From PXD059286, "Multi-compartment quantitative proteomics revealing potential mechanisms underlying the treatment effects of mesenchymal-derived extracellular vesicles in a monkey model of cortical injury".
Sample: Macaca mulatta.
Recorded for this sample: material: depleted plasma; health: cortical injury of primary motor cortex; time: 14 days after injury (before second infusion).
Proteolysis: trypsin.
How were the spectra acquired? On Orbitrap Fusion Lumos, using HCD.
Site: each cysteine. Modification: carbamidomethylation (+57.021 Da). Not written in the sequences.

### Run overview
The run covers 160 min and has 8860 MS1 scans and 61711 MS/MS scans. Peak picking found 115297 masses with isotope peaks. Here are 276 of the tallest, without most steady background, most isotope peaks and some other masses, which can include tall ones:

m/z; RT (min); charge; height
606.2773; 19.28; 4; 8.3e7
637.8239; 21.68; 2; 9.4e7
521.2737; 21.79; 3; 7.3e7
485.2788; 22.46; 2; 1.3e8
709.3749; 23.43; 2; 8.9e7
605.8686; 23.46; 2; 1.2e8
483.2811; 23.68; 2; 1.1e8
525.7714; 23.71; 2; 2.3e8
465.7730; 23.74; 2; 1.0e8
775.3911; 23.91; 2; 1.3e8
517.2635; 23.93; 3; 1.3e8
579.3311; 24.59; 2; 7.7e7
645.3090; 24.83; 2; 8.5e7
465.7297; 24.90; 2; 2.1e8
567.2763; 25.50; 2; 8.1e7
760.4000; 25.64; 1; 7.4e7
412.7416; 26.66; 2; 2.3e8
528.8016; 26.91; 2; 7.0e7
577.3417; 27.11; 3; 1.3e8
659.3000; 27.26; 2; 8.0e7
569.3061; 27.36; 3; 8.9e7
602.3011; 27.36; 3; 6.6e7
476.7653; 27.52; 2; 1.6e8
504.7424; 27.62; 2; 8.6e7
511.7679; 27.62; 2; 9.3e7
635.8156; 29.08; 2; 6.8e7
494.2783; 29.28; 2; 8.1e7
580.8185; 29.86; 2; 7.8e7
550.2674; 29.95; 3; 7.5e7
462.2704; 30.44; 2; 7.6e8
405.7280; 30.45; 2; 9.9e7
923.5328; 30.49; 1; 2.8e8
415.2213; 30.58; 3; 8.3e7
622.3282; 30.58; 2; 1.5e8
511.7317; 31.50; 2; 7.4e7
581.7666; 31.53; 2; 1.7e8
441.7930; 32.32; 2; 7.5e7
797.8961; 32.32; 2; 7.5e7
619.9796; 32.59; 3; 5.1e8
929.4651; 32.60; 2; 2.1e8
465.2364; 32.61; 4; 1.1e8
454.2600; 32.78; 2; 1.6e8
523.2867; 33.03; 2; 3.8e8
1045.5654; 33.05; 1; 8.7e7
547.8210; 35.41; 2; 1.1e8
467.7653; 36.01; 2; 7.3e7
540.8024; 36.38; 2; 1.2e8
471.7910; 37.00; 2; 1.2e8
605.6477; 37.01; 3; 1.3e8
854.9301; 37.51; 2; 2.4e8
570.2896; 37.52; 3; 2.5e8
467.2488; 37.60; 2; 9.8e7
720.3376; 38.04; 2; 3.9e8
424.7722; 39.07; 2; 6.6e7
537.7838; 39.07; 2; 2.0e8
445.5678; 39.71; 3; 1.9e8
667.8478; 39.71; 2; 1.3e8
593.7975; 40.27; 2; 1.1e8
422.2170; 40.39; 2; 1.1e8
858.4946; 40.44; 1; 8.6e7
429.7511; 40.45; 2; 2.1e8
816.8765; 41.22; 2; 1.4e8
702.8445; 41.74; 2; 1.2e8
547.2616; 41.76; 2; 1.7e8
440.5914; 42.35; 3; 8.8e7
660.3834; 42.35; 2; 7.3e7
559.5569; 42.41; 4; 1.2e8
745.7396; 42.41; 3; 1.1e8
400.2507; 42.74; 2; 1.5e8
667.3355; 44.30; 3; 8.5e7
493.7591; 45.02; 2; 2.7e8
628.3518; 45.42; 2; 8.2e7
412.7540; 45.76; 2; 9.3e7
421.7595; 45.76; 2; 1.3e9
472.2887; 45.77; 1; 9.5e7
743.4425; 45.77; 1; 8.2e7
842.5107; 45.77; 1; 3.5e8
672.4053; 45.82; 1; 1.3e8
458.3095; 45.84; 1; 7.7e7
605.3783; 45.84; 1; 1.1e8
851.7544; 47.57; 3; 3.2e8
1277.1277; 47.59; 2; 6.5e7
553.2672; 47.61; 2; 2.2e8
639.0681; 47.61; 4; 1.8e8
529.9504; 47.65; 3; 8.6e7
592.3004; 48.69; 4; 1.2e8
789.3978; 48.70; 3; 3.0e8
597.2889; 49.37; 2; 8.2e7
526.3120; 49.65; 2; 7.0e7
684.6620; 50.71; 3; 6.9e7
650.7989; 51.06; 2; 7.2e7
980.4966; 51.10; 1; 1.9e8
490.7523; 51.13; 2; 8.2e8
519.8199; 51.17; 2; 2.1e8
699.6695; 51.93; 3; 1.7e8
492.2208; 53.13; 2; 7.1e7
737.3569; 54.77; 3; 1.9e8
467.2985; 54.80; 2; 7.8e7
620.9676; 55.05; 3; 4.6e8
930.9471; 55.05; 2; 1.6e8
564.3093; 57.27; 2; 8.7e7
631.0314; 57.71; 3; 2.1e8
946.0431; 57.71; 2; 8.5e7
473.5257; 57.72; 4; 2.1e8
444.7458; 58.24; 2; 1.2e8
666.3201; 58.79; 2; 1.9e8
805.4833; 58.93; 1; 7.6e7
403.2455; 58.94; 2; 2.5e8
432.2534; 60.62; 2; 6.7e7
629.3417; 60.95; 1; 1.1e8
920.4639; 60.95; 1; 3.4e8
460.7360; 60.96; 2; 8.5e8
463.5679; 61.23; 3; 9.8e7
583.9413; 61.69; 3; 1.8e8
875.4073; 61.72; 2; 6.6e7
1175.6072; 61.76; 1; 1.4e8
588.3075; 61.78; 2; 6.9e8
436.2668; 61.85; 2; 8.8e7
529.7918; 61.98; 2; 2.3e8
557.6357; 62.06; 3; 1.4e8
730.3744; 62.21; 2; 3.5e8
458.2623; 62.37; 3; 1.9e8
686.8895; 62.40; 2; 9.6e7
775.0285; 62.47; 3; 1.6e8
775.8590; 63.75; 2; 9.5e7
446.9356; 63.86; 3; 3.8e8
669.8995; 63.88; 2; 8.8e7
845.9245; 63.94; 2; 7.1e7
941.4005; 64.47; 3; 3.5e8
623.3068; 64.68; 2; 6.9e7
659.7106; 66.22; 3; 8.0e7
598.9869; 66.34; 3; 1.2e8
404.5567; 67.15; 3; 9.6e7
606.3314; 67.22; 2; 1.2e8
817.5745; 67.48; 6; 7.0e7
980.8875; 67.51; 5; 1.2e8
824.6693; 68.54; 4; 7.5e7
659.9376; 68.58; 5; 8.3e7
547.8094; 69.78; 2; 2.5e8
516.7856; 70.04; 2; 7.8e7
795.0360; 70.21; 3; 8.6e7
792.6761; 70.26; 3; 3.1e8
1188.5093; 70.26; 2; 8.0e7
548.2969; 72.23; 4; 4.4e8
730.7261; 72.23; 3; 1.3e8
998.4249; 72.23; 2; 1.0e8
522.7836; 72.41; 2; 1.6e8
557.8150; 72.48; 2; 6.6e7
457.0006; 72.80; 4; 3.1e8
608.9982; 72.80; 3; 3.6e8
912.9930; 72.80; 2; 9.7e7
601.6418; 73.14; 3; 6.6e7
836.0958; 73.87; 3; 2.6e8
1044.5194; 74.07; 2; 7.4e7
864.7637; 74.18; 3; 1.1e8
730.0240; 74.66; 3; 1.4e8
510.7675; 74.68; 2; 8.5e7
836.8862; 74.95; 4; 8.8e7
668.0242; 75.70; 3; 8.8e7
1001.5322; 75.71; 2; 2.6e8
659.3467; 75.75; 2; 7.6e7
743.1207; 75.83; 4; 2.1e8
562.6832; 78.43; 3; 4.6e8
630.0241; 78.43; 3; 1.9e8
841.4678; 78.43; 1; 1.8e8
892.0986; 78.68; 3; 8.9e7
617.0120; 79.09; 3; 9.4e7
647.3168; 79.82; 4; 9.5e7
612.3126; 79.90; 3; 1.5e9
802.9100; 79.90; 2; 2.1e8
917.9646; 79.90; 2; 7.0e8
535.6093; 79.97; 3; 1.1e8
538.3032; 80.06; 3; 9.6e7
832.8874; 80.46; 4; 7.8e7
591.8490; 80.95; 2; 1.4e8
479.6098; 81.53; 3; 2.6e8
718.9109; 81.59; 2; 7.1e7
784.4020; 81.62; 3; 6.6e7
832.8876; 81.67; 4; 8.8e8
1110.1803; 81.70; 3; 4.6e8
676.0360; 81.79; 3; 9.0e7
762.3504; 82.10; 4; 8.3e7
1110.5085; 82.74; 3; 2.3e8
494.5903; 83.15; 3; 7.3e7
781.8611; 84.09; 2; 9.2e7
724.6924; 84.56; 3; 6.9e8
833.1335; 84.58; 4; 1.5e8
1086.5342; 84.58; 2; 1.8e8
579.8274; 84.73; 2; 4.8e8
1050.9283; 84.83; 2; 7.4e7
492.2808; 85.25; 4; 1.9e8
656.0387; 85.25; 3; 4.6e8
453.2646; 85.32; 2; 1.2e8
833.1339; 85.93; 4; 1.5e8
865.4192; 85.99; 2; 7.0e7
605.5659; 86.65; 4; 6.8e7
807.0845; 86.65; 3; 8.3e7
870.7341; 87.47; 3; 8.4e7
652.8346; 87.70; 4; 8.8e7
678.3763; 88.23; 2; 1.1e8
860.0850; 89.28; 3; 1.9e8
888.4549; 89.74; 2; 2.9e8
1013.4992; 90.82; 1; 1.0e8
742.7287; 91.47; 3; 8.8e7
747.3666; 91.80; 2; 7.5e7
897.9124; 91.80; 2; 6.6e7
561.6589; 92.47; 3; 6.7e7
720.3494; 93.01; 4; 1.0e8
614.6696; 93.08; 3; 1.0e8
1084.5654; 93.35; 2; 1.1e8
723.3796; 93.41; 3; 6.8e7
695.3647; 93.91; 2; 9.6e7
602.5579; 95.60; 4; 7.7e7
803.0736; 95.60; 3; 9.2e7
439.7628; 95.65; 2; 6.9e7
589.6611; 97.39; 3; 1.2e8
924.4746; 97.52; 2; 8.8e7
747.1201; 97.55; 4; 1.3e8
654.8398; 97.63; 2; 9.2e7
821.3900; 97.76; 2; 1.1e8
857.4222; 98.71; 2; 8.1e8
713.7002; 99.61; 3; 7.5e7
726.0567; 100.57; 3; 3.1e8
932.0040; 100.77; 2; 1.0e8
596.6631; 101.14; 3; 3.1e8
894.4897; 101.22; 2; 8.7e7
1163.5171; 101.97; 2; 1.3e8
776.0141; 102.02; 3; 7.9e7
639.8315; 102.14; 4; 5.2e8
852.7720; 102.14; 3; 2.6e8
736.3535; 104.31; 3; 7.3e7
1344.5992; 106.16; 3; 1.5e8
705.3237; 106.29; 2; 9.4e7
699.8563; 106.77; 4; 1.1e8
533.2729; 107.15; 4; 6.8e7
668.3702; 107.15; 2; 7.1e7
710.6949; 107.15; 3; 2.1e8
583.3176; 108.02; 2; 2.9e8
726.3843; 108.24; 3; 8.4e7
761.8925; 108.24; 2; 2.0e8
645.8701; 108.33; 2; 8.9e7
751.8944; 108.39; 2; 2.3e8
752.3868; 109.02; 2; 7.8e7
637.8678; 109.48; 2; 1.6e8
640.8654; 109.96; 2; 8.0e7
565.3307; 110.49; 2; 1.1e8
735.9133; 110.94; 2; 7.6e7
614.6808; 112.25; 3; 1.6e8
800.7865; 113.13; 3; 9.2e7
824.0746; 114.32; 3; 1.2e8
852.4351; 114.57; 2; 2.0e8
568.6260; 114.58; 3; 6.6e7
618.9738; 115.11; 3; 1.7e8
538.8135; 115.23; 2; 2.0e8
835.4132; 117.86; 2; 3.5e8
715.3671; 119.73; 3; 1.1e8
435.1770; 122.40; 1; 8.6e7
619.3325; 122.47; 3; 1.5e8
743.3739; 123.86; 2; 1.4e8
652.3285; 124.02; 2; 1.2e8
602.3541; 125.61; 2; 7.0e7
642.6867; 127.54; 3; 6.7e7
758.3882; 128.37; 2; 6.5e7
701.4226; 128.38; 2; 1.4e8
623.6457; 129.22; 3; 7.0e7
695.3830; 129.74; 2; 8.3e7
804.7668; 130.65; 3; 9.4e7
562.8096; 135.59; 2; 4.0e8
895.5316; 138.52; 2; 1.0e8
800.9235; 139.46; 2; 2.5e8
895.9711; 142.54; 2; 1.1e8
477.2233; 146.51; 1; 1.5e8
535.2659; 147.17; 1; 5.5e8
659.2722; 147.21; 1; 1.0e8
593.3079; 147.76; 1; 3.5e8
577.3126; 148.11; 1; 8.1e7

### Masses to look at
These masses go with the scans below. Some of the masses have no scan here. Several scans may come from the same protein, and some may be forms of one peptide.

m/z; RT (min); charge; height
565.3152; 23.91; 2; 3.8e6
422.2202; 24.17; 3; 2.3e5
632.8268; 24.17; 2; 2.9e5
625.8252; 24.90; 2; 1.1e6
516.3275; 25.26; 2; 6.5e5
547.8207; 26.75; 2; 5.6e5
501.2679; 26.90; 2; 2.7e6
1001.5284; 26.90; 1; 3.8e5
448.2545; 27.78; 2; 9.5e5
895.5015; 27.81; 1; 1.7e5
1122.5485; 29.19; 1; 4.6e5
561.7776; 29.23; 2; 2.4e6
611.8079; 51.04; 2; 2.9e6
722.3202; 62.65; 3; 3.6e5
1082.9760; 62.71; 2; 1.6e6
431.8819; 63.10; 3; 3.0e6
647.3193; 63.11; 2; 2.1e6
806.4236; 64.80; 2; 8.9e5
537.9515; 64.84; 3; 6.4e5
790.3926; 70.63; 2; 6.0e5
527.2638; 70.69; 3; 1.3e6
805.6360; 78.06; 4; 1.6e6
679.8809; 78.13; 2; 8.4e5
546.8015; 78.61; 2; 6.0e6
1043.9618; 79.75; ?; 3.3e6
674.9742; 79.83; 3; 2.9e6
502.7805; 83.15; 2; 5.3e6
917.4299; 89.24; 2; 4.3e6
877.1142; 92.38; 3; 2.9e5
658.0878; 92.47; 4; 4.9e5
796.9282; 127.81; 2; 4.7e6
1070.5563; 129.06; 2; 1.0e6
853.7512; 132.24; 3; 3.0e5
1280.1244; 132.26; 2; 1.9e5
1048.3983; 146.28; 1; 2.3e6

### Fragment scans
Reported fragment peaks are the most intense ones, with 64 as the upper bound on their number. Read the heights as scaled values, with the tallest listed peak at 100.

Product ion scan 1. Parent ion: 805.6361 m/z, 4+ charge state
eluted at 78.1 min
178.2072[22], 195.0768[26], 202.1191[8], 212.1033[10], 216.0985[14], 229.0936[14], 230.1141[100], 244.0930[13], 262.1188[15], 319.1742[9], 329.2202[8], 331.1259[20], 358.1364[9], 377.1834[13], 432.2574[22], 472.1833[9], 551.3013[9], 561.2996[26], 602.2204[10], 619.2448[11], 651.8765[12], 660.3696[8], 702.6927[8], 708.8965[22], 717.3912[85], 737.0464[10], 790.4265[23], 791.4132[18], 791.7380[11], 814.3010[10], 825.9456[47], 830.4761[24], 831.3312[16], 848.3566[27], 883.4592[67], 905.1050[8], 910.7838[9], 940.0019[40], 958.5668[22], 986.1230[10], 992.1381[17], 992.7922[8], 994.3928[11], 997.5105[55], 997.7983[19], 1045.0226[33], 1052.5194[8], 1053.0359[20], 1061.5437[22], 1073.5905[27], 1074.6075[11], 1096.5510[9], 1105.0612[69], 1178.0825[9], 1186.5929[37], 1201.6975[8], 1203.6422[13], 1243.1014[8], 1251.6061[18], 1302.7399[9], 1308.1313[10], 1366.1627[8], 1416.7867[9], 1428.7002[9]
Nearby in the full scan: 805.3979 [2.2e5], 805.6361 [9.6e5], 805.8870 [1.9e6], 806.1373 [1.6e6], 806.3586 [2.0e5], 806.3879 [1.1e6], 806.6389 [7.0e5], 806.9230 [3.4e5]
Candidate peptides: {"TQFNNNEYSQDLDAYNTKDKIGVELSGR": 0.99}
From: Apolipoprotein B-100 (APOB, F7CEU1)
Identified fragments: 202.12 -> a2 | 212.10 -> b2-H2O | 216.10 -> int(SQ) | 229.09 -> int(NN) | 230.11 -> b2 | 244.09 -> int(NE) | 262.12 -> int(FN) | 319.17 -> y3 | 331.13 -> int(SQD) | 358.14 -> int(NNE) | 377.18 -> b3 | 432.26 -> y4 | 472.18 -> int(NNNE) | 561.30 -> y5 | 651.88 -> y12^2 | 660.37 -> y6 | 708.90 -> y13^2 | 717.39 -> y7 | 737.05 -> y20^3 | 790.43 -> y14^2 | 825.95 -> y15^2 | 830.48 -> y8 | 831.33 -> b7-NH3 | 848.36 -> b7 | 883.46 -> y16^2 | 940.00 -> y17^2 | 958.57 -> y9 | 994.39 -> b8-NH3 | 997.51 -> y18^2 | 1053.04 -> y19-NH3^2 | 1061.54 -> y19^2 | 1073.59 -> y10 | 1096.55 -> y20-NH3^2 | 1105.06 -> y20^2 | 1178.08 -> y21-NH3^2 | 1186.59 -> y21^2 | 1201.70 -> y11 | 1302.74 -> y12 | 1308.13 -> y23^2 | 1416.79 -> y13

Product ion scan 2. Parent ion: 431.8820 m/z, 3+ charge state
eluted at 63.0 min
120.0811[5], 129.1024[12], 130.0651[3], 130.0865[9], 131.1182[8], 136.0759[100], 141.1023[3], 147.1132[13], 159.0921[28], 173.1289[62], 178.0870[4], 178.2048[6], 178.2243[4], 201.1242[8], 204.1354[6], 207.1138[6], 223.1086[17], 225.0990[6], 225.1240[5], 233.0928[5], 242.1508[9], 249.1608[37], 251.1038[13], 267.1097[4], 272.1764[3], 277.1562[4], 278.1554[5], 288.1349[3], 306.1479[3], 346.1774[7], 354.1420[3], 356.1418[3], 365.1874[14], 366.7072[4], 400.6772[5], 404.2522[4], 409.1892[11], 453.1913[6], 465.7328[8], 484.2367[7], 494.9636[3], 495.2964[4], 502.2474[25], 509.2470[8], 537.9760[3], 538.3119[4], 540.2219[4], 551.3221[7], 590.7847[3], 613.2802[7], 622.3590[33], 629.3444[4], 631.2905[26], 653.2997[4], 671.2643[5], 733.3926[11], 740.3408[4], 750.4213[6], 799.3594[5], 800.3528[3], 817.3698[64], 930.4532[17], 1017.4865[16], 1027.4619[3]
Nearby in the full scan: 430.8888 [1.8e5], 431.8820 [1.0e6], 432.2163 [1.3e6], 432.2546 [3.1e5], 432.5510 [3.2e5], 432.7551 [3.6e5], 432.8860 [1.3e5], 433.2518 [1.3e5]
Candidate peptides: {"IYSLWEHSMK": 0.99}
From: Apolipoprotein B-100 (APOB, F7CEU1)
Identified fragments: 129.10 -> y1-H2O | 130.09 -> y1-NH3 | 136.08 -> Imm-Y | 147.11 -> y1 | 159.09 -> Imm-W | 173.13 -> int(SL-CO) | 201.12 -> int(SL) | 223.11 -> int(YS-CO) | 225.10 -> int(HS) | 233.09 -> int(YS-H2O) | 249.16 -> a2 | 251.10 -> int(YS) | 267.11 -> int(EH) | 277.16 -> b2 | 278.16 -> y2 | 346.18 -> b3-H2O | 354.14 -> int(EHS) | 356.14 -> int(HSM) | 365.19 -> y3 | 400.68 -> y6-NH3^2 | 409.19 -> y6^2 | 453.19 -> int(WEH) | 465.73 -> y7^2 | 484.24 -> y4-H2O | 502.25 -> y4 | 509.25 -> y8^2 | 540.22 -> int(WEHS) | 590.78 -> y9^2 | 613.28 -> y5-H2O | 631.29 -> y5 | 799.36 -> y6-H2O | 817.37 -> y6 | 930.45 -> y7 | 1017.49 -> y8
Apparently also in the isolation window: LQAFSLGK [z=2] - 204.14 -> y2 | 242.15 -> b2 | 404.25 -> y4 | 551.32 -> y5 | 622.36 -> y6 | 750.42 -> y7

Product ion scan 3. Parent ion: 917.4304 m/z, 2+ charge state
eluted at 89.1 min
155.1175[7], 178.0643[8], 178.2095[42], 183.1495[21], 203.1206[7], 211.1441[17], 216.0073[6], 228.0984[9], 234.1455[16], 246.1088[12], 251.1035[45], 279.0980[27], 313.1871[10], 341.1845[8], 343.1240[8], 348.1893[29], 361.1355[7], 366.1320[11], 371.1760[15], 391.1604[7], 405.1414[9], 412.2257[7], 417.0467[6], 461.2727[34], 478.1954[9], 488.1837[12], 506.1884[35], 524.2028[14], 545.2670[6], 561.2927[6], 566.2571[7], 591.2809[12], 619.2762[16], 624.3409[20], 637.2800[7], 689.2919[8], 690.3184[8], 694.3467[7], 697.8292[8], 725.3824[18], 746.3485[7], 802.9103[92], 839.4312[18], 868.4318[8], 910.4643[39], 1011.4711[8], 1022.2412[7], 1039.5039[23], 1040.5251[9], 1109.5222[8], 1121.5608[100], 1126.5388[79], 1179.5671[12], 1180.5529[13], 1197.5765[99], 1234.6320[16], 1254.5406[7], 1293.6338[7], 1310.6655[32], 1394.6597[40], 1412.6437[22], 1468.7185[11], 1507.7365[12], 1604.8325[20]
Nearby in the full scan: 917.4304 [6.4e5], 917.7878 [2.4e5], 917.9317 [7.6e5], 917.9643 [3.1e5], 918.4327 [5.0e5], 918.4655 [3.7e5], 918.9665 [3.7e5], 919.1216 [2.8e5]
Candidate peptides: {"DYSGTIASEANTYLNSK": 0.99}
From: Apolipoprotein B-100 (APOB, F7CEU1)
Identified fragments: 228.10 -> int(SGT-H2O) | 234.15 -> y2 | 246.11 -> int(SGT) | 251.10 -> a2 | 279.10 -> b2 | 348.19 -> y3 | 366.13 -> b3 | 405.14 -> b4-H2O | 461.27 -> y4 | 506.19 -> b5-H2O | 524.20 -> b5 | 619.28 -> b6-H2O | 624.34 -> y5 | 637.28 -> b6 | 690.32 -> b7-H2O | 725.38 -> y6 | 839.43 -> y7 | 910.46 -> y8 | 1039.50 -> y9 | 1109.52 -> y10-NH3 | 1126.54 -> y10 | 1179.57 -> y11-H2O | 1180.55 -> y11-NH3 | 1197.58 -> y11 | 1293.63 -> y12-NH3 | 1310.67 -> y12 | 1394.66 -> y13-NH3 | 1468.72 -> y14

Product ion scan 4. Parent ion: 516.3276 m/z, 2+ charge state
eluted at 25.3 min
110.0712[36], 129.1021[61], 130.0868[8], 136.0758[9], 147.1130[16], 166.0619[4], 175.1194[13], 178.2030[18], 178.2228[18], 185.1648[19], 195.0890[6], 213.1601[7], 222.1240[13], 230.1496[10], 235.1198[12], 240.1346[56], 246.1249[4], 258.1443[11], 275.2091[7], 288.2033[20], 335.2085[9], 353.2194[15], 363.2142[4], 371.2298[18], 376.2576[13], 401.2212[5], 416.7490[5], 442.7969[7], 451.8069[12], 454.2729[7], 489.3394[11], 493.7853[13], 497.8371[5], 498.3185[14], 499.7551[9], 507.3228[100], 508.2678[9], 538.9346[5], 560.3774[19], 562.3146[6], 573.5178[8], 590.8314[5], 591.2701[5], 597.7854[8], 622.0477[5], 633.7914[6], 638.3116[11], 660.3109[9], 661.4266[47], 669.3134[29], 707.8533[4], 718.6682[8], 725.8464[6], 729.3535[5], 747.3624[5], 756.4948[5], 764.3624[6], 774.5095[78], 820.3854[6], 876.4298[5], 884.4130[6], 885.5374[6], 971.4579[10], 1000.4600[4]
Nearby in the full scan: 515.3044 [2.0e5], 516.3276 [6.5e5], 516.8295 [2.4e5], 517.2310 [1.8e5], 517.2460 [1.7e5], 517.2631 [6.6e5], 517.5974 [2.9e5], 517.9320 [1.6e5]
Candidate peptides: {"EKLTALTKK": 0.99}
From: Apolipoprotein B-100 (APOB, F7CEU1)
Identified fragments: 129.10 -> y1-H2O | 130.09 -> y1-NH3 | 147.11 -> y1 | 230.15 -> a2 | 240.13 -> b2-H2O | 258.14 -> b2 | 275.21 -> y2 | 353.22 -> b3-H2O | 371.23 -> b3 | 376.26 -> y3 | 442.80 -> y8-H2O^2 | 451.81 -> y8^2 | 454.27 -> b4-H2O | 489.34 -> y4 | 507.32 -> precursor-H2O^2 | 560.38 -> y5 | 661.43 -> y6 | 756.49 -> y7-H2O | 774.51 -> y7 | 885.54 -> b8

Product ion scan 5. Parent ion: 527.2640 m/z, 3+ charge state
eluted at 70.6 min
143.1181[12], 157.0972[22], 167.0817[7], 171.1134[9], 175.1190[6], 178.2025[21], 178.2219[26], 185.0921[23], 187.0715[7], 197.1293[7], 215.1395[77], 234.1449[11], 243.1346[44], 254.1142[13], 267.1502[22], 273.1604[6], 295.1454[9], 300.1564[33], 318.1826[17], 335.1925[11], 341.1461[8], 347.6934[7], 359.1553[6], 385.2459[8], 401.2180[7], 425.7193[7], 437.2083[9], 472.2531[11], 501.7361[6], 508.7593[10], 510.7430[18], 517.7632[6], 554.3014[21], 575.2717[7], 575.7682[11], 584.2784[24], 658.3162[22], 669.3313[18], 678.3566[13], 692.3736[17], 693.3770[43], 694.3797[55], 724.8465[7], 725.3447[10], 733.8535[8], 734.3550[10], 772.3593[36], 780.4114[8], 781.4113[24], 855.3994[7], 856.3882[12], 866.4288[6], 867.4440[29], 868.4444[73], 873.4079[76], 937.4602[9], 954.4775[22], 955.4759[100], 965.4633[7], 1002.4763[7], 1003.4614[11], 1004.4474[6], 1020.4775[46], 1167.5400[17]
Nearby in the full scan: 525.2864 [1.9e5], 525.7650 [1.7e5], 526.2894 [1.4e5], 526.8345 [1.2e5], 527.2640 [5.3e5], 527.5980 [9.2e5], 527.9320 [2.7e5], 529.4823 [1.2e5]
Candidate peptides: {"LEGLFFTNGEHTSK": 0.99}
From: Apolipoprotein B-100 (APOB, F7CEU1)
Identified fragments: 143.12 -> int(GL-CO) | 171.11 -> int(GL) | 187.07 -> int(EG) | 215.14 -> a2 | 234.14 -> y2 | 243.13 -> b2 | 267.15 -> int(FF-CO) | 295.15 -> int(FF) | 300.16 -> b3 | 318.18 -> int(GLF) | 335.19 -> y3 | 437.21 -> y8^2 | 472.25 -> y4 | 501.74 -> y9-H2O^2 | 510.74 -> y9^2 | 575.27 -> y10-H2O^2 | 575.77 -> y10-NH3^2 | 584.28 -> y10^2 | 658.32 -> y6 | 669.33 -> y12^2 | 724.85 -> y13-H2O^2 | 725.34 -> y13-NH3^2 | 733.85 -> y13^2 | 734.36 -> y13^2+i | 772.36 -> y7 | 855.40 -> y8-H2O | 856.39 -> y8-NH3 | 873.41 -> y8 | 1002.48 -> y9-H2O | 1003.46 -> y9-NH3 | 1020.48 -> y9 | 1167.54 -> y10

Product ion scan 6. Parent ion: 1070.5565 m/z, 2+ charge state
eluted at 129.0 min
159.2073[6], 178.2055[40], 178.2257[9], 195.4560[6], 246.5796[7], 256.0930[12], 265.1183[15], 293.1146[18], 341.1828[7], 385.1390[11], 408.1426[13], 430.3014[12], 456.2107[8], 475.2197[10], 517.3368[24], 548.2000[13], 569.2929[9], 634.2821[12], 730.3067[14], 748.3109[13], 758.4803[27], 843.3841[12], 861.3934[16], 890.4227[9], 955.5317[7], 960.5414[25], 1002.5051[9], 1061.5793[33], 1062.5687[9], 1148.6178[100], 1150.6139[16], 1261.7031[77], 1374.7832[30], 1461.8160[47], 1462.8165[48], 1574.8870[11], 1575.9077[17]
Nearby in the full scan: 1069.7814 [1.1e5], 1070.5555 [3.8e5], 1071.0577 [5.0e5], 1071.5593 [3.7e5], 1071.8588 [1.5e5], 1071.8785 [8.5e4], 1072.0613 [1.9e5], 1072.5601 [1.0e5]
Candidate peptides: {"YEDGTLSLISTSDLQSGIIK": 0.99}
From: Apolipoprotein B-100 (APOB, F7CEU1)
Identified fragments: 265.12 -> a2 | 293.11 -> b2 | 408.14 -> b3 | 430.30 -> y4 | 517.34 -> y5 | 548.20 -> b5-H2O | 748.31 -> b7-H2O | 758.48 -> y7 | 861.39 -> b8-H2O | 960.54 -> y9 | 1061.58 -> y10 | 1148.62 -> y11 | 1261.70 -> y12 | 1374.78 -> y13 | 1461.82 -> y14 | 1462.82 -> y14+i | 1574.89 -> y15

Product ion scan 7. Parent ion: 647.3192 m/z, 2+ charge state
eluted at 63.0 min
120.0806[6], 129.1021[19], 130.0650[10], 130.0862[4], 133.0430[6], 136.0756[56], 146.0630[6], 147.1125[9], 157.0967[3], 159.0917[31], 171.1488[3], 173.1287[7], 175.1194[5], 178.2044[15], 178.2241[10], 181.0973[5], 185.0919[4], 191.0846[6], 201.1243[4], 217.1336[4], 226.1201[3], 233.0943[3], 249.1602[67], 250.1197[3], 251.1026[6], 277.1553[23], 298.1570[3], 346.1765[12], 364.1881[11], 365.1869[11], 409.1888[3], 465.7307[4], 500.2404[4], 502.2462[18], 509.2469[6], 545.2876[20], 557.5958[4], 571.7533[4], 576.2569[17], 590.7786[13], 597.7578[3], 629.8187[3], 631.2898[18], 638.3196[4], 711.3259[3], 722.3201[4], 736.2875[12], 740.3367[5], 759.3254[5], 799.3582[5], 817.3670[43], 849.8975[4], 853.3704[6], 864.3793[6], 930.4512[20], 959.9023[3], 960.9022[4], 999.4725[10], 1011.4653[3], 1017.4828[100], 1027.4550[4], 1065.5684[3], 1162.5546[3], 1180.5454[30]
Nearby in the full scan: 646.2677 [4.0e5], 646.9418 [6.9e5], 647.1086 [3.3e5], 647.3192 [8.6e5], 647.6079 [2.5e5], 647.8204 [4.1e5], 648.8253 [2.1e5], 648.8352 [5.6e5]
Same neutral mass as scan 2, in a different charge state and at about the same time. The peaks in common include scan 2's y5, y6, y6^2, y7, y7^2, y8, y8^2 and y9^2.
Candidate peptides: {"IYSLWEHSMK": 0.99}
From: Apolipoprotein B-100 (APOB, F7CEU1)
Identified fragments: 129.10 -> y1-H2O | 130.09 -> y1-NH3 | 136.08 -> Imm-Y | 147.11 -> y1 | 159.09 -> Imm-W | 173.13 -> int(SL-CO) | 201.12 -> int(SL) | 233.09 -> int(YS-H2O) | 249.16 -> a2 | 251.10 -> int(YS) | 277.16 -> b2 | 346.18 -> b3-H2O | 364.19 -> b3 | 365.19 -> y3 | 409.19 -> y6^2 | 465.73 -> y7^2 | 500.24 -> y8-H2O^2 | 502.25 -> y4 | 509.25 -> y8^2 | 590.78 -> y9^2 | 631.29 -> y5 | 638.32 -> precursor-H2O^2 | 799.36 -> y6-H2O | 817.37 -> y6 | 930.45 -> y7 | 999.47 -> y8-H2O | 1017.48 -> y8 | 1180.55 -> y9

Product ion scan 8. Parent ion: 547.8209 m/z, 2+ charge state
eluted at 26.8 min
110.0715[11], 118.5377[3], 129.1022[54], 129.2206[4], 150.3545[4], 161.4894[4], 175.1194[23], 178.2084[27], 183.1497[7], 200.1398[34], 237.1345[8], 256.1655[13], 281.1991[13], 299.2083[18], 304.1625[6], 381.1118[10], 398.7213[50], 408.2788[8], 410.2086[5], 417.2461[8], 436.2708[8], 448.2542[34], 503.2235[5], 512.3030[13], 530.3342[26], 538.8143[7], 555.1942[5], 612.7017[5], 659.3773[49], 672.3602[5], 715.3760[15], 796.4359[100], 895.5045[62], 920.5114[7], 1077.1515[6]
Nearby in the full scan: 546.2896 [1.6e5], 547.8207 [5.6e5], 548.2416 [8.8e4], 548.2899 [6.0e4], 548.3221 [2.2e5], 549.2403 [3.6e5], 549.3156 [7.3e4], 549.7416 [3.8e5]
Candidate peptides: {"AKVHELIER": 0.99}
From: Apolipoprotein B-100 (APOB, F7CEU1)
Identified fragments: 110.07 -> Imm-H | 175.12 -> y1 | 200.14 -> b2 | 237.13 -> int(VH) | 281.20 -> b3-H2O | 299.21 -> b3 | 304.16 -> y2 | 398.72 -> y6^2 | 417.25 -> y3 | 436.27 -> b4 | 448.25 -> y7^2 | 512.30 -> y8^2 | 530.33 -> y4 | 538.81 -> precursor-H2O^2 | 659.38 -> y5 | 796.44 -> y6 | 895.50 -> y7

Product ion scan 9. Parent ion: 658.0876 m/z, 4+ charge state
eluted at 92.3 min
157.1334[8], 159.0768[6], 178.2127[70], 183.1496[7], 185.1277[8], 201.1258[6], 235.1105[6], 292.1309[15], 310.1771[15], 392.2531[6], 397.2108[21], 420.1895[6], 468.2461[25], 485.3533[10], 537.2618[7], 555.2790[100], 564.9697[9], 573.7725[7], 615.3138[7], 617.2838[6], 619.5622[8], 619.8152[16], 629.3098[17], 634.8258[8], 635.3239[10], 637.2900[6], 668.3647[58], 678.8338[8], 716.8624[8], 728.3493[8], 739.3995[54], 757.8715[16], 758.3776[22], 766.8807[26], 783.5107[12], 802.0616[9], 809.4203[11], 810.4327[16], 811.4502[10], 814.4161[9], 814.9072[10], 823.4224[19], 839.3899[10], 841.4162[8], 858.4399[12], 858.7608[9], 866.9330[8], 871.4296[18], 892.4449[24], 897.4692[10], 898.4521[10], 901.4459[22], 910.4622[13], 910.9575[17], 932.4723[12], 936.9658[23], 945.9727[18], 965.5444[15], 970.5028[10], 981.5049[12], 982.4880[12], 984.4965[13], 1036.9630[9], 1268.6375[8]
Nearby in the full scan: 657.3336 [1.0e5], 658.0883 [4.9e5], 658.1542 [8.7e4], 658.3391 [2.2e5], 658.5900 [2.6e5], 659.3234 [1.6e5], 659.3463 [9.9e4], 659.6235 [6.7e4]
Candidate peptides: {"GAYQNNEIKHIYTISSAALSASYK": 0.99}
From: Apolipoprotein B-100 (APOB, F7CEU1)
Identified fragments: 157.13 -> int(AL-CO) | 159.08 -> int(SA) | 185.13 -> int(AL) | 201.13 -> int(IS) | 235.11 -> int(AY) | 292.13 -> b3 | 310.18 -> y2 | 397.21 -> y3 | 420.19 -> b4 | 468.25 -> y4 | 537.26 -> y5-H2O | 555.28 -> y5 | 634.83 -> b11^2 | 635.32 -> b11^2+i | 668.36 -> y6 | 739.40 -> y7 | 757.87 -> b13-H2O^2 | 758.38 -> b13-H2O^2+i | 766.88 -> b13^2 | 810.43 -> y8 | 814.42 -> b14-H2O^2 | 814.91 -> b14-NH3^2 | 823.42 -> b14^2 | 866.93 -> b15^2 | 897.47 -> y9 | 901.45 -> b16-H2O^2 | 910.46 -> b16^2 | 910.96 -> b16^2+i | 936.97 -> b17-H2O^2 | 945.97 -> b17^2 | 984.50 -> y10 | 1268.64 -> b11

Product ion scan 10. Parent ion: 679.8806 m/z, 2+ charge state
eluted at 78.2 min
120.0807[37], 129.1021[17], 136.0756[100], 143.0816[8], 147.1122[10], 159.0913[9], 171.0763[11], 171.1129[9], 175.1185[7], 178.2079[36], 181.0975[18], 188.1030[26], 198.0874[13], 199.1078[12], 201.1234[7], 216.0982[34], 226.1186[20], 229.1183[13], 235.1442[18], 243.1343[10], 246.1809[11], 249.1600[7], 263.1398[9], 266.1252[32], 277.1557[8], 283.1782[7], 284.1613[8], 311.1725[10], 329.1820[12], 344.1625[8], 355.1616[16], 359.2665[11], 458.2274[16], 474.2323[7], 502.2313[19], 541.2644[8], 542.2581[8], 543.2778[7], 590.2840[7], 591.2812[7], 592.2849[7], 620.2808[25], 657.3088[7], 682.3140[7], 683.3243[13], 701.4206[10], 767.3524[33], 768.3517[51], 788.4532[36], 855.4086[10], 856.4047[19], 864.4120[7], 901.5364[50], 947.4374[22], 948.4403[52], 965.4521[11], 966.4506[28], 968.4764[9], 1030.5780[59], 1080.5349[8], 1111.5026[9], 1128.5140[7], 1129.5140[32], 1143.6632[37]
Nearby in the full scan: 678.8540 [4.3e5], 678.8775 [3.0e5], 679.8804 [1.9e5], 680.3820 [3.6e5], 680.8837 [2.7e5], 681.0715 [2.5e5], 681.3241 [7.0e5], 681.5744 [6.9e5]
Candidate peptides: {"NTLELSNEVIVK": 0.99}
From: Apolipoprotein B-100 (APOB, F7CEU1)
Identified fragments: 129.10 -> y1-H2O | 147.11 -> y1 | 188.10 -> a2 | 198.09 -> b2-H2O | 216.10 -> b2 | 246.18 -> y2 | 311.17 -> b3-H2O | 329.18 -> b3 | 359.27 -> y3 | 458.23 -> b4 | 701.42 -> y6 | 788.45 -> y7 | 901.54 -> y8 | 1030.58 -> y9 | 1143.66 -> y10

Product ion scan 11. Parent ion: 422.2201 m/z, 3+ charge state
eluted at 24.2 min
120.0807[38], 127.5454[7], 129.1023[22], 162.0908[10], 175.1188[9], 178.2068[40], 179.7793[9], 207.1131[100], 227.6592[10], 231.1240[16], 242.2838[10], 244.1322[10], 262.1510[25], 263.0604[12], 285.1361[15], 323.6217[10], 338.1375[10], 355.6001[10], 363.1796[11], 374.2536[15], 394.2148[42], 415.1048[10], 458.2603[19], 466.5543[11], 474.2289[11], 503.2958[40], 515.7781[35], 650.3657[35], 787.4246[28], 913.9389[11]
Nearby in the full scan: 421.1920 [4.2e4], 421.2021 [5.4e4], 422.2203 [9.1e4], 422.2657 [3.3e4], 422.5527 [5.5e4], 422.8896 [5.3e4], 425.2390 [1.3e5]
Candidate peptides: {"SFDKHFEKAR": 0.99}
From: Apolipoprotein B-100 (APOB, F7CEU1)
Identified fragments: 120.08 -> Imm-F | 175.12 -> y1 | 207.11 -> a2 | 244.13 -> int(DK) | 285.14 -> int(HF) | 374.25 -> y3 | 394.21 -> y6^2 | 458.26 -> y7^2 | 503.30 -> y4 | 515.78 -> y8^2 | 650.37 -> y5 | 787.42 -> y6

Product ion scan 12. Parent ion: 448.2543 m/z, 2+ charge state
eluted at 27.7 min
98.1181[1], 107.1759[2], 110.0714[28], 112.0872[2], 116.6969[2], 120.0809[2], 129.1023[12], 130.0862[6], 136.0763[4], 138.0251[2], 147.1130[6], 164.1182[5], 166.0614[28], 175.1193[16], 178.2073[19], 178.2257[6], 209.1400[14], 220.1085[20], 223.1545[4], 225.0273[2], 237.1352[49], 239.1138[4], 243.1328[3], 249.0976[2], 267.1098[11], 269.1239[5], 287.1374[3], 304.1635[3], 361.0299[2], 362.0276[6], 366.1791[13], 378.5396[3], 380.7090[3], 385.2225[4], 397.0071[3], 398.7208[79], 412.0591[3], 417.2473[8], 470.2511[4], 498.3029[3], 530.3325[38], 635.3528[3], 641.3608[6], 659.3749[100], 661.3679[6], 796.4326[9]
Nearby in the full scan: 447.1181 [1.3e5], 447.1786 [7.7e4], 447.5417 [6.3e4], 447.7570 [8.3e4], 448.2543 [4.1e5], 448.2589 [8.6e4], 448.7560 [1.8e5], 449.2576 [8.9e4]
Compared with scan 8, this peptide measures about 199.13 Da lighter. The peaks in common include scan 8's y1, y2, y3, y4, y5, y6 and y6^2. Moved by the same mass: scan 8's b4 to 237.14 (b2 here).
Candidate peptides: {"VHELIER": 0.99}
From: Apolipoprotein B-100 (APOB, F7CEU1)
Identified fragments: 110.07 -> Imm-H | 112.09 -> Imm-R-NH3 | 175.12 -> y1 | 209.14 -> a2 | 237.14 -> b2 | 239.11 -> int(HE-CO) | 243.13 -> int(EL) | 249.10 -> int(HE-H2O) | 267.11 -> int(HE) | 287.14 -> y2-NH3 | 304.16 -> y2 | 366.18 -> b3 | 398.72 -> y6^2 | 417.25 -> y3 | 530.33 -> y4 | 641.36 -> y5-H2O | 659.37 -> y5 | 796.43 -> y6

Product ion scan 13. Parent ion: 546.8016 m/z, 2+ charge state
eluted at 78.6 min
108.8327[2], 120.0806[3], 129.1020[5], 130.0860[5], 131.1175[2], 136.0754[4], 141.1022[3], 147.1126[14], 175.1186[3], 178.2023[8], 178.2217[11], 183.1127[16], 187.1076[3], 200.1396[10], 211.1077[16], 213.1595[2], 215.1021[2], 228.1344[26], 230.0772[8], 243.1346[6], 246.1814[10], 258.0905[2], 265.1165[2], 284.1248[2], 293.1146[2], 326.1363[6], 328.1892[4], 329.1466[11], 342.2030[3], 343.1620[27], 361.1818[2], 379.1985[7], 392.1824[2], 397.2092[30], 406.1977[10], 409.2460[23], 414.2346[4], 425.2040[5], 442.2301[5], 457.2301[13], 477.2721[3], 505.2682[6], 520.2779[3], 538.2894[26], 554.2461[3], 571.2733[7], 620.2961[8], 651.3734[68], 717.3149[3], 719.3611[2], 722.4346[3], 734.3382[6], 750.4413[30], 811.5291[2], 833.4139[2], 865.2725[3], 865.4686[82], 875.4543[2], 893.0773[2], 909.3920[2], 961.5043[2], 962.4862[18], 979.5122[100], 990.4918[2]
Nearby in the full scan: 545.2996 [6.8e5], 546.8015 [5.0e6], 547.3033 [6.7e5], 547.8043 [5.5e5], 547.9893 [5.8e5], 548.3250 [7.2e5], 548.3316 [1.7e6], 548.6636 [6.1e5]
Candidate peptides: {"INDVLEYVK": 0.99}
From: Apolipoprotein B-100 (APOB, F7CEU1)
Identified fragments: 129.10 -> y1-H2O | 130.09 -> y1-NH3 | 136.08 -> Imm-Y | 147.11 -> y1 | 187.11 -> int(DV-CO) | 200.14 -> a2 | 211.11 -> b2-NH3 | 213.16 -> int(VL) | 215.10 -> int(DV) | 228.13 -> b2 | 230.08 -> int(ND) | 243.13 -> int(LE) | 246.18 -> y2 | 265.12 -> int(EY-CO) | 293.11 -> int(EY) | 326.14 -> b3-NH3 | 328.19 -> int(DVL) | 329.15 -> int(NDV) | 342.20 -> int(VLE) | 343.16 -> b3 | 392.18 -> int(EYV) | 406.20 -> int(LEY) | 409.25 -> y3 | 414.23 -> a4 | 425.20 -> b4-NH3 | 442.23 -> b4 | 457.23 -> int(DVLE) | 505.27 -> int(VLEY) | 520.28 -> y4-H2O | 538.29 -> y4 | 651.37 -> y5 | 750.44 -> y6 | 865.47 -> y7 | 961.50 -> y8-H2O | 962.49 -> y8-NH3 | 979.51 -> y8

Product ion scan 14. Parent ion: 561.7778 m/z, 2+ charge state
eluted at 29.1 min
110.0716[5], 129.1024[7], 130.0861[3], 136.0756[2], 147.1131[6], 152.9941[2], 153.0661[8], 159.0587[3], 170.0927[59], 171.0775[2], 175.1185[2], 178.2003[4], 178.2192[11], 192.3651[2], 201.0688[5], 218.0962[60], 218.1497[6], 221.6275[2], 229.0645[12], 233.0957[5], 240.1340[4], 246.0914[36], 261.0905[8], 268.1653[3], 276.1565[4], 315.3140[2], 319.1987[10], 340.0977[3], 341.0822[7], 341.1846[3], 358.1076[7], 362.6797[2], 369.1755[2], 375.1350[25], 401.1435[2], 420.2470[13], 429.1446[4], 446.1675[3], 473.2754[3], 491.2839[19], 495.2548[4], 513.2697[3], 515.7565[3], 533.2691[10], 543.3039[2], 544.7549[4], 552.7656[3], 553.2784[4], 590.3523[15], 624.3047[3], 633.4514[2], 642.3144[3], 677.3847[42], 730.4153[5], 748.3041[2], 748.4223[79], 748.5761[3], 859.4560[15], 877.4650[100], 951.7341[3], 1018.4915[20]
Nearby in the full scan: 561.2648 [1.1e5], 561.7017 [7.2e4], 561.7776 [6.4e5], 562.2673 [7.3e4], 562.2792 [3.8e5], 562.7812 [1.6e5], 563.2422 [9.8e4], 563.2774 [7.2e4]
Candidate peptides: {"NMEASVATTAK": 0.99}
From: Apolipoprotein B-100 (APOB, F7CEU1)
Identified fragments: 129.10 -> y1-H2O | 130.09 -> y1-NH3 | 147.11 -> y1 | 218.10 -> a2 | 218.15 -> y2 | 229.06 -> b2-NH3 | 233.10 -> int(ME-CO) | 246.09 -> b2 | 261.09 -> int(ME) | 319.20 -> y3 | 358.11 -> b3-NH3 | 375.14 -> b3 | 420.25 -> y4 | 429.14 -> b4-NH3 | 446.17 -> b4 | 473.28 -> y5-H2O | 491.28 -> y5 | 590.35 -> y6 | 677.38 -> y7 | 730.42 -> y8-H2O | 748.42 -> y8 | 859.46 -> y9-H2O | 877.47 -> y9

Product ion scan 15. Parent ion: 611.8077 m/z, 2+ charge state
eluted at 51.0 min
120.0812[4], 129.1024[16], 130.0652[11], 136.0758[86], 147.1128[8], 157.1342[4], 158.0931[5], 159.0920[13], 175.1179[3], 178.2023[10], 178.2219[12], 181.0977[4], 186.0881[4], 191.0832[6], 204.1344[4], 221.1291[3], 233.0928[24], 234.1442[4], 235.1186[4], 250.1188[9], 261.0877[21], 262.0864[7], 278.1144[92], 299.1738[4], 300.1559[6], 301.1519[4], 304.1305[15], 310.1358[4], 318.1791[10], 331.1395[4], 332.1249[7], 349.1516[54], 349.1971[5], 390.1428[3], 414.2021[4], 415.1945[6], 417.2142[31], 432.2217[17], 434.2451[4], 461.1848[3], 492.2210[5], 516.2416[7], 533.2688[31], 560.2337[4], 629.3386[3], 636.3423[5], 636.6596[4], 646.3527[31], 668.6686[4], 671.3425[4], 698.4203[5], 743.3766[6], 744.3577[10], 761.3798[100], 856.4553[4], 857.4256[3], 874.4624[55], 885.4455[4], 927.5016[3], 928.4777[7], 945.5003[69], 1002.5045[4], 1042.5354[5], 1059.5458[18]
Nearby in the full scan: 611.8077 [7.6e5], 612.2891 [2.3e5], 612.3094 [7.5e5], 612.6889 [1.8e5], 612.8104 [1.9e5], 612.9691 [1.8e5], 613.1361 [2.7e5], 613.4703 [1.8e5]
Candidate peptides: {"YNALDLTNNGK": 0.99}
From: Apolipoprotein B-100 (APOB, F7CEU1)
Identified fragments: 129.10 -> y1-H2O | 136.08 -> Imm-Y | 147.11 -> y1 | 158.09 -> int(NA-CO) | 186.09 -> int(NA) | 204.13 -> y2 | 250.12 -> a2 | 261.09 -> b2-NH3 | 278.11 -> b2 | 299.17 -> int(NAL) | 300.16 -> int(ALD) | 301.15 -> y3-NH3 | 318.18 -> y3 | 331.14 -> b3-H2O | 332.12 -> b3-NH3 | 349.15 -> b3 | 414.20 -> int(NALD) | 415.19 -> y4-NH3 | 432.22 -> y4 | 516.24 -> y5-NH3 | 533.27 -> y5 | 560.23 -> b5-NH3 | 646.35 -> y6 | 743.38 -> y7-H2O | 744.36 -> y7-NH3 | 761.38 -> y7 | 856.46 -> y8-H2O | 874.46 -> y8 | 928.48 -> y9-NH3 | 945.50 -> y9 | 1059.55 -> y10

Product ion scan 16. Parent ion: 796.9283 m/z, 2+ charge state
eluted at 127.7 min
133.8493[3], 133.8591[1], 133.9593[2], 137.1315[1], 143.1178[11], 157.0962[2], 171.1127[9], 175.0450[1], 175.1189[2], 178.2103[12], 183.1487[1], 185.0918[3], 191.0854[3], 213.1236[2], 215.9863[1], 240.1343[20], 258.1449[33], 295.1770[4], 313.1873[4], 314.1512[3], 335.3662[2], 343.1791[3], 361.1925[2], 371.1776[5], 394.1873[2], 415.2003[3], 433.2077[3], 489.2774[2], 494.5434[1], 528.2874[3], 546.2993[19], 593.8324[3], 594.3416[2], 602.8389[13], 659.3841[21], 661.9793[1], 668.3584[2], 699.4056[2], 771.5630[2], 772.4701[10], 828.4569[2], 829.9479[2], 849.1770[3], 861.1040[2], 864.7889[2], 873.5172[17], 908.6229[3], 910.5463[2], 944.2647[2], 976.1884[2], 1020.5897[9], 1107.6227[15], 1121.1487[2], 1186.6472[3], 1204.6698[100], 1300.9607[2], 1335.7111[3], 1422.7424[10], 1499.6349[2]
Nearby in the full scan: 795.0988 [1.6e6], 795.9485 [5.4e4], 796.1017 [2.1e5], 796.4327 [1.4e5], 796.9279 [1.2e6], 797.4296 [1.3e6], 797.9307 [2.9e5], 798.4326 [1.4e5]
Candidate peptides: {"AVSMPSFTILGSNIR": 0.99}
From: Apolipoprotein B-100 (APOB, F7CEU1)
Identified fragments: 143.12 -> a2 | 157.10 -> int(PS-CO) | 171.11 -> b2 | 175.12 -> y1 | 185.09 -> int(PS) | 240.13 -> b3-H2O | 258.14 -> b3 | 371.18 -> b4-H2O | 415.20 -> int(VSMP) | 433.21 -> int(PSFT) | 489.28 -> y4 | 528.29 -> y5-H2O | 546.30 -> y5 | 593.83 -> y11-H2O^2 | 602.84 -> y11^2 | 659.38 -> y6 | 668.36 -> y12^2 | 772.47 -> y7 | 873.52 -> y8 | 1020.59 -> y9 | 1107.62 -> y10 | 1204.67 -> y11 | 1335.71 -> y12 | 1422.74 -> y13

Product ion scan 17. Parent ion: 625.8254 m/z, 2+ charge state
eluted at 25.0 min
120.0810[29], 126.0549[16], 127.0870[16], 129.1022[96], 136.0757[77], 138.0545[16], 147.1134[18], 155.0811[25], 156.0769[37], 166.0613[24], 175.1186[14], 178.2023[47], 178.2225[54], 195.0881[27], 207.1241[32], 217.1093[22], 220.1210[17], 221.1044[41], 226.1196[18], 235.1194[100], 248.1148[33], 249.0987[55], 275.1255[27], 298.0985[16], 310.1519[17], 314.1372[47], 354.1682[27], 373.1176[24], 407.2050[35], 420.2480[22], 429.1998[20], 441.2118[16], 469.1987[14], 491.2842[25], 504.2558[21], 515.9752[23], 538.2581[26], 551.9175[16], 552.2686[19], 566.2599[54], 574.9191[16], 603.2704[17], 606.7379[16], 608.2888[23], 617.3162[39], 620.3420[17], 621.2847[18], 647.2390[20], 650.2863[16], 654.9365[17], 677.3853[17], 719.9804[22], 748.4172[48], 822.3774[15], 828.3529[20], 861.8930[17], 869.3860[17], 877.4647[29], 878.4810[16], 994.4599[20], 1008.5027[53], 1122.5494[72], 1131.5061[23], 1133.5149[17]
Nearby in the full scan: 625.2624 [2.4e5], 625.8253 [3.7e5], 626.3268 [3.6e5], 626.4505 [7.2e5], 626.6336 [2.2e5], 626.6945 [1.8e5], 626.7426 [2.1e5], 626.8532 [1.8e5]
Relative to scan 14, the neutral mass is about 128.10 Da heavier. Shared peaks include that scan's y1, y4, y5, y7, y8 and y9.
Candidate peptides: {"KNMEASVATTAK": 0.99}
From: Apolipoprotein B-100 (APOB, F7CEU1)
Identified fragments: 129.10 -> y1-H2O | 147.11 -> y1 | 226.12 -> b2-NH3 | 407.21 -> b8-H2O^2 | 420.25 -> y4 | 491.28 -> y5 | 617.32 -> precursor-NH3^2 | 677.39 -> y7 | 748.42 -> y8 | 877.46 -> y9 | 1008.50 -> y10 | 1122.55 -> y11

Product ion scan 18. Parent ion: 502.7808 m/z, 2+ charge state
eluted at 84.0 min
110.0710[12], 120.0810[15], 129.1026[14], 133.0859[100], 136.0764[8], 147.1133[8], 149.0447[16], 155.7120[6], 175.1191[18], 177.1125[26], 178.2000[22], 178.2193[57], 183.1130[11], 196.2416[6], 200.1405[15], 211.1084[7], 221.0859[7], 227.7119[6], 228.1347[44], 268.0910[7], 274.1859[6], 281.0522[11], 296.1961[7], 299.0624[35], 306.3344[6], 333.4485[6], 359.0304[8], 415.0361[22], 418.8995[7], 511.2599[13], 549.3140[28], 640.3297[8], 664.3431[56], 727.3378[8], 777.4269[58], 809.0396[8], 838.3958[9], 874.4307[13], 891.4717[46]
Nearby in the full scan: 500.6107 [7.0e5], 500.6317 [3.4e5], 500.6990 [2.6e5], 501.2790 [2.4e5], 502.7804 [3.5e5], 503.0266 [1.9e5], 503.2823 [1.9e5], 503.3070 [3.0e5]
Candidate peptides: {"INIDQFVR": 0.99}
From: Apolipoprotein B-100 (APOB, F7CEU1)
Identified fragments: 120.08 -> Imm-F | 175.12 -> y1 | 200.14 -> a2 | 211.11 -> b2-NH3 | 228.13 -> b2 | 274.19 -> y2 | 549.31 -> y4 | 664.34 -> y5 | 777.43 -> y6 | 891.47 -> y7

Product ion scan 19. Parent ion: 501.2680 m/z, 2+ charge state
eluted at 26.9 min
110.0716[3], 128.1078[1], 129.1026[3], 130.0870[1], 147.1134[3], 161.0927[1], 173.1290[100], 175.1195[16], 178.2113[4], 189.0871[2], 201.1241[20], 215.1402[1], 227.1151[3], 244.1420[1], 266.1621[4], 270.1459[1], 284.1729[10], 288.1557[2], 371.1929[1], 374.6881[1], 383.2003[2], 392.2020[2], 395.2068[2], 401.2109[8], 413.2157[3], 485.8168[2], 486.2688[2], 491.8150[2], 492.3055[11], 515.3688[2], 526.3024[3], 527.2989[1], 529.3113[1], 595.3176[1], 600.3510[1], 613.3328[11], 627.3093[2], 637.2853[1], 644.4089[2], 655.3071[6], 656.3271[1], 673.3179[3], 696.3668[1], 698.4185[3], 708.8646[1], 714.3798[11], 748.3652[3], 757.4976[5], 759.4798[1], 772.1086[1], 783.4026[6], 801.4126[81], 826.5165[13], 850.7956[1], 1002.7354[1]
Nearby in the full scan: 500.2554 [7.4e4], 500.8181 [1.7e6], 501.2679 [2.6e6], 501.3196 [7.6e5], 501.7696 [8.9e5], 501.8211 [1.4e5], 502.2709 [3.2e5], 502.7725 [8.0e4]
Candidate peptides: {"SISTSLEHK": 0.99}
From: Apolipoprotein B-100 (APOB, F7CEU1)
Identified fragments: 110.07 -> Imm-H | 129.10 -> y1-H2O | 130.09 -> y1-NH3 | 147.11 -> y1 | 161.09 -> int(ST-CO) | 173.13 -> a2 | 189.09 -> int(ST) | 201.12 -> b2 | 266.16 -> y2-H2O | 270.15 -> b3-H2O | 284.17 -> y2 | 288.16 -> b3 | 371.19 -> b4-H2O | 392.20 -> y7-H2O^2 | 395.21 -> y3-H2O | 401.21 -> y7^2 | 413.22 -> y3 | 526.30 -> y4 | 595.32 -> y5-H2O | 613.33 -> y5 | 696.37 -> y6-H2O | 714.38 -> y6 | 783.40 -> y7-H2O | 801.41 -> y7
Apparently also in the isolation window: SRIEVLKR [z=2] - 175.12 -> y1 | 244.14 -> b2 | 486.27 -> b4 | 515.37 -> y4 | 644.41 -> y5 | 698.42 -> b6 | 757.50 -> y6 | 826.52 -> b7

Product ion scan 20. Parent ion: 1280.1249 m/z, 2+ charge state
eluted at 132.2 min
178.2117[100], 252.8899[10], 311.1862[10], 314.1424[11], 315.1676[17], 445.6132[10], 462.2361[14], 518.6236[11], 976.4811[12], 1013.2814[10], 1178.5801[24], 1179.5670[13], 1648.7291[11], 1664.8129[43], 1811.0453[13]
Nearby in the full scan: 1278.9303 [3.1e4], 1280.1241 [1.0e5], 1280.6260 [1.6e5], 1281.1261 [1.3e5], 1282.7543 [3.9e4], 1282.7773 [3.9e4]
Candidate peptides: {"NSLFFSAQPFEITTSTNNEGNLK": 0.90}
From: Apolipoprotein B-100 (APOB, F7CEU1)
Identified fragments: 315.17 -> b3 | 462.24 -> b4 | 976.48 -> y9 | 1178.58 -> y11 | 1179.57 -> y21^2 | 1664.81 -> y15

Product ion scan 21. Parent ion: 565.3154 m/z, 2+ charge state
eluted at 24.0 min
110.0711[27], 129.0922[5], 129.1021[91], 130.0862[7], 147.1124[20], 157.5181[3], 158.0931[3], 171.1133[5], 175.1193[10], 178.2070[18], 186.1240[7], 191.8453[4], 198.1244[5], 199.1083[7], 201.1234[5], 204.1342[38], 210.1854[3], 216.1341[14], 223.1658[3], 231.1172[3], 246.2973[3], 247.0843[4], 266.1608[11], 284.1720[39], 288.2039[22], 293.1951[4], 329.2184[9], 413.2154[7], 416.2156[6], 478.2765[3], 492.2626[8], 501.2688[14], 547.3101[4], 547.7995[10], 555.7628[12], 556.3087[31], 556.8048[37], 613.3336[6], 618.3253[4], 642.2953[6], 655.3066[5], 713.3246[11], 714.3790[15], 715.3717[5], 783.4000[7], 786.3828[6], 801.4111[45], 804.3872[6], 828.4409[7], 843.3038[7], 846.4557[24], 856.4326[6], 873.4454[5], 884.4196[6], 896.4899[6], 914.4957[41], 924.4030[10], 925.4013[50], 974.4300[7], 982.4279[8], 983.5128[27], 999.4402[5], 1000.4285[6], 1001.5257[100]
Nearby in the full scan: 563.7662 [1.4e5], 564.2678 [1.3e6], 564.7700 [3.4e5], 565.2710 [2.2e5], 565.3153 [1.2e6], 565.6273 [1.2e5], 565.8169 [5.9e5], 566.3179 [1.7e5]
Relative to scan 19, the neutral mass is about 128.09 Da heavier. Recurring here: scan 19's y1, y2, y3, y5, y6 and y7. Shifted by that mass: that scan's b2 to 329.22 (b3 here).
Candidate peptides: {"KSISTSLEHK": 0.99}
From: Apolipoprotein B-100 (APOB, F7CEU1)
Identified fragments: 110.07 -> Imm-H | 129.10 -> y1-H2O | 130.09 -> y1-NH3 | 147.11 -> y1 | 198.12 -> b2-H2O | 199.11 -> b2-NH3 | 201.12 -> int(SI) | 216.13 -> b2 | 266.16 -> y2-H2O | 284.17 -> y2 | 329.22 -> b3 | 413.22 -> y3 | 492.26 -> b9^2 | 501.27 -> y9^2 | 556.31 -> precursor-H2O^2 | 556.80 -> precursor-NH3^2 | 613.33 -> y5 | 714.38 -> y6 | 783.40 -> y7-H2O | 801.41 -> y7 | 828.44 -> b8-H2O | 846.46 -> b8 | 896.49 -> y8-H2O | 914.50 -> y8 | 983.51 -> b9 | 1001.53 -> y9

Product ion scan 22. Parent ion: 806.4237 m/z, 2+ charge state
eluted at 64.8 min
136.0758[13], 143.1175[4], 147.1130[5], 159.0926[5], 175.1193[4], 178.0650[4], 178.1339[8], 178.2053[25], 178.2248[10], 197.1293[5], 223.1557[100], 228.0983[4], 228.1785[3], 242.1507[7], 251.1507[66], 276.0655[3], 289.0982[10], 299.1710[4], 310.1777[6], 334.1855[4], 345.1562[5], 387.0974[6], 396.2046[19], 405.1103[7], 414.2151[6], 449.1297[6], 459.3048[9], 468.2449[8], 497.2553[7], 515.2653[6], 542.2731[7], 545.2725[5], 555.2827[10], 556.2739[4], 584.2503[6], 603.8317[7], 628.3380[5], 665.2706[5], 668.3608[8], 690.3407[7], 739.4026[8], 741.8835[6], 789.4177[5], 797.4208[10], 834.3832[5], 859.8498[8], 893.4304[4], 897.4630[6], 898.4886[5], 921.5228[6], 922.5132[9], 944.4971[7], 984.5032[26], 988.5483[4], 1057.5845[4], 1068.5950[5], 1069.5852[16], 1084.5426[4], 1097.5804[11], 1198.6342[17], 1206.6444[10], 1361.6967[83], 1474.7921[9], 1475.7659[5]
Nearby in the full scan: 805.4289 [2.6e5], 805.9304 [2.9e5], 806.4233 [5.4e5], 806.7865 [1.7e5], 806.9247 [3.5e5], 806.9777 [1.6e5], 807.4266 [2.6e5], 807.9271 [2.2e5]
Relative to scan 9, the neutral mass is about 1017.49 Da lighter. Recurring here: scan 9's y2, y4, y5, y6, y7, y9 and y10. Shifted by that mass: that scan's b11 to 251.15 (b2 here).
Candidate peptides: {"HIYTISSAALSASYK": 0.99}
From: Apolipoprotein B-100 (APOB, F7CEU1)
Identified fragments: 136.08 -> Imm-Y | 147.11 -> y1 | 223.16 -> a2 | 251.15 -> b2 | 310.18 -> y2 | 396.20 -> b3-H2O | 414.22 -> b3 | 468.24 -> y4 | 497.26 -> b4-H2O | 515.27 -> b4 | 555.28 -> y5 | 628.34 -> b5 | 668.36 -> y6 | 739.40 -> y7 | 797.42 -> precursor-H2O^2 | 897.46 -> y9 | 944.50 -> b9 | 984.50 -> y10 | 1057.58 -> b10 | 1097.58 -> y11 | 1198.63 -> y12 | 1361.70 -> y13 | 1474.79 -> y14
Apparently also in the isolation window: AAVYHFFISDGVRK [z=2] - 242.15 -> b3 | 459.30 -> y4 | 542.27 -> b5 | 921.52 -> y8

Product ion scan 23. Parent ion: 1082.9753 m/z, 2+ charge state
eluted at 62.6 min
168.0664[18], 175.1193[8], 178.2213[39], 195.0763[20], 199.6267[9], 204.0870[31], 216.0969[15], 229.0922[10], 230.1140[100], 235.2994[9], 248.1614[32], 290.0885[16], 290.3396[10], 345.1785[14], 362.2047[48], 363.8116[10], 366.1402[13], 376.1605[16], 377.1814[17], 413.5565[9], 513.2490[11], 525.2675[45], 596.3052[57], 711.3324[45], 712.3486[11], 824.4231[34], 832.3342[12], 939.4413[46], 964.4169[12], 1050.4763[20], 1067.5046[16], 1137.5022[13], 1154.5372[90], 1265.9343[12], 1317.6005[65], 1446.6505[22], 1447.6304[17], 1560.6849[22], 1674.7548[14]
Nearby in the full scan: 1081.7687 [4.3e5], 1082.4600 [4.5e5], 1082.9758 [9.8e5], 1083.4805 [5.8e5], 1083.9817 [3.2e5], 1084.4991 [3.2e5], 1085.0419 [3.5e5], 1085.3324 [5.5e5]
Compared with scan 1, the neutral mass is about 1054.58 Da lighter. Shared peaks include that scan's b2 and b3. Moved by the same mass: scan 1's y12 to 248.16 (y2 here), y13 to 362.20 (y3 here).
Candidate peptides: {"TQFNNNEYSQDLDAYNTK": 0.99}
From: Apolipoprotein B-100 (APOB, F7CEU1)
Identified fragments: 216.10 -> int(SQ) | 229.09 -> int(NN) | 230.11 -> b2 | 248.16 -> y2 | 345.18 -> y3-NH3 | 362.20 -> y3 | 376.16 -> int(FNN) | 377.18 -> b3 | 525.27 -> y4 | 596.31 -> y5 | 711.33 -> y6 | 824.42 -> y7 | 939.44 -> y8 | 1050.48 -> y9-NH3 | 1067.50 -> y9 | 1137.50 -> y10-NH3 | 1154.54 -> y10 | 1317.60 -> y11 | 1446.65 -> y12 | 1560.68 -> y13

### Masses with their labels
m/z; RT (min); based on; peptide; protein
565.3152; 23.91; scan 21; KSISTSLEHK; APOB
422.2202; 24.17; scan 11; SFDKHFEKAR; APOB
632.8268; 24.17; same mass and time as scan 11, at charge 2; SFDKHFEKAR; APOB
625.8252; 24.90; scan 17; KNMEASVATTAK; APOB
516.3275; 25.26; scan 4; EKLTALTKK; APOB
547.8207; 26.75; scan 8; AKVHELIER; APOB
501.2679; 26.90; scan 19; SISTSLEHK; APOB
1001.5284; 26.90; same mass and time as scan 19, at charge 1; SISTSLEHK; APOB
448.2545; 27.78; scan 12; VHELIER; APOB
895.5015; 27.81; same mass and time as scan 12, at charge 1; VHELIER; APOB
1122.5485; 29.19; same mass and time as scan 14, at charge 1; NMEASVATTAK; APOB
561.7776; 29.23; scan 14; NMEASVATTAK; APOB
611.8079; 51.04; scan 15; YNALDLTNNGK; APOB
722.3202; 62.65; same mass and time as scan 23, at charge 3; TQFNNNEYSQDLDAYNTK; APOB
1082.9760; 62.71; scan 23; TQFNNNEYSQDLDAYNTK; APOB
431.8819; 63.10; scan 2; IYSLWEHSMK; APOB
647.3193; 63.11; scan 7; IYSLWEHSMK; APOB
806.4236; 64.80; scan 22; HIYTISSAALSASYK; APOB
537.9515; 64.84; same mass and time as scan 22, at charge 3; HIYTISSAALSASYK; APOB
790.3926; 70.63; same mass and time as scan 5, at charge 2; LEGLFFTNGEHTSK; APOB
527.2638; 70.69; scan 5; LEGLFFTNGEHTSK; APOB
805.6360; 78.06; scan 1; TQFNNNEYSQDLDAYNTKDKIGVELSGR; APOB
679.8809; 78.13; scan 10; NTLELSNEVIVK; APOB
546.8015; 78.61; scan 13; INDVLEYVK; APOB
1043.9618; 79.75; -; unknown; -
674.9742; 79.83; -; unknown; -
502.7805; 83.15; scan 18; INIDQFVR; APOB
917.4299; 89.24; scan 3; DYSGTIASEANTYLNSK; APOB
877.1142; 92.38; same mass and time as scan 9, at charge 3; GAYQNNEIKHIYTISSAALSASYK; APOB
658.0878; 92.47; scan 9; GAYQNNEIKHIYTISSAALSASYK; APOB
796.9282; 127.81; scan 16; AVSMPSFTILGSNIR; APOB
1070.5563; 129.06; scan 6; YEDGTLSLISTSDLQSGIIK; APOB
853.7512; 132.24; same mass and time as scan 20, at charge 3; NSLFFSAQPFEITTSTNNEGNLK; APOB
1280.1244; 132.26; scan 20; NSLFFSAQPFEITTSTNNEGNLK; APOB
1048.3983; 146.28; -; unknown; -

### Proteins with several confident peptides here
- Scans 1, 2, 3, 4, 5, 6, 7, 8, 9, 10, 11, 12, 13, 14, 15, 16, 17, 18, 19, 20, 21, 22 and 23: 22 peptides of Apolipoprotein B-100 (APOB, F7CEU1). These scans cover residues 1533-1552, 1799-1809, 1825-1848, 1954-1963, 1981-2008, 2098-2105, 2136-2144, 2306-2314, 2335-2343, 2861-2872, 3031-3053, 3199-3208, 3273-3287, 3415-3426, 3504-3520, 3555-3564 and 3569-3582 of its 4555 residues.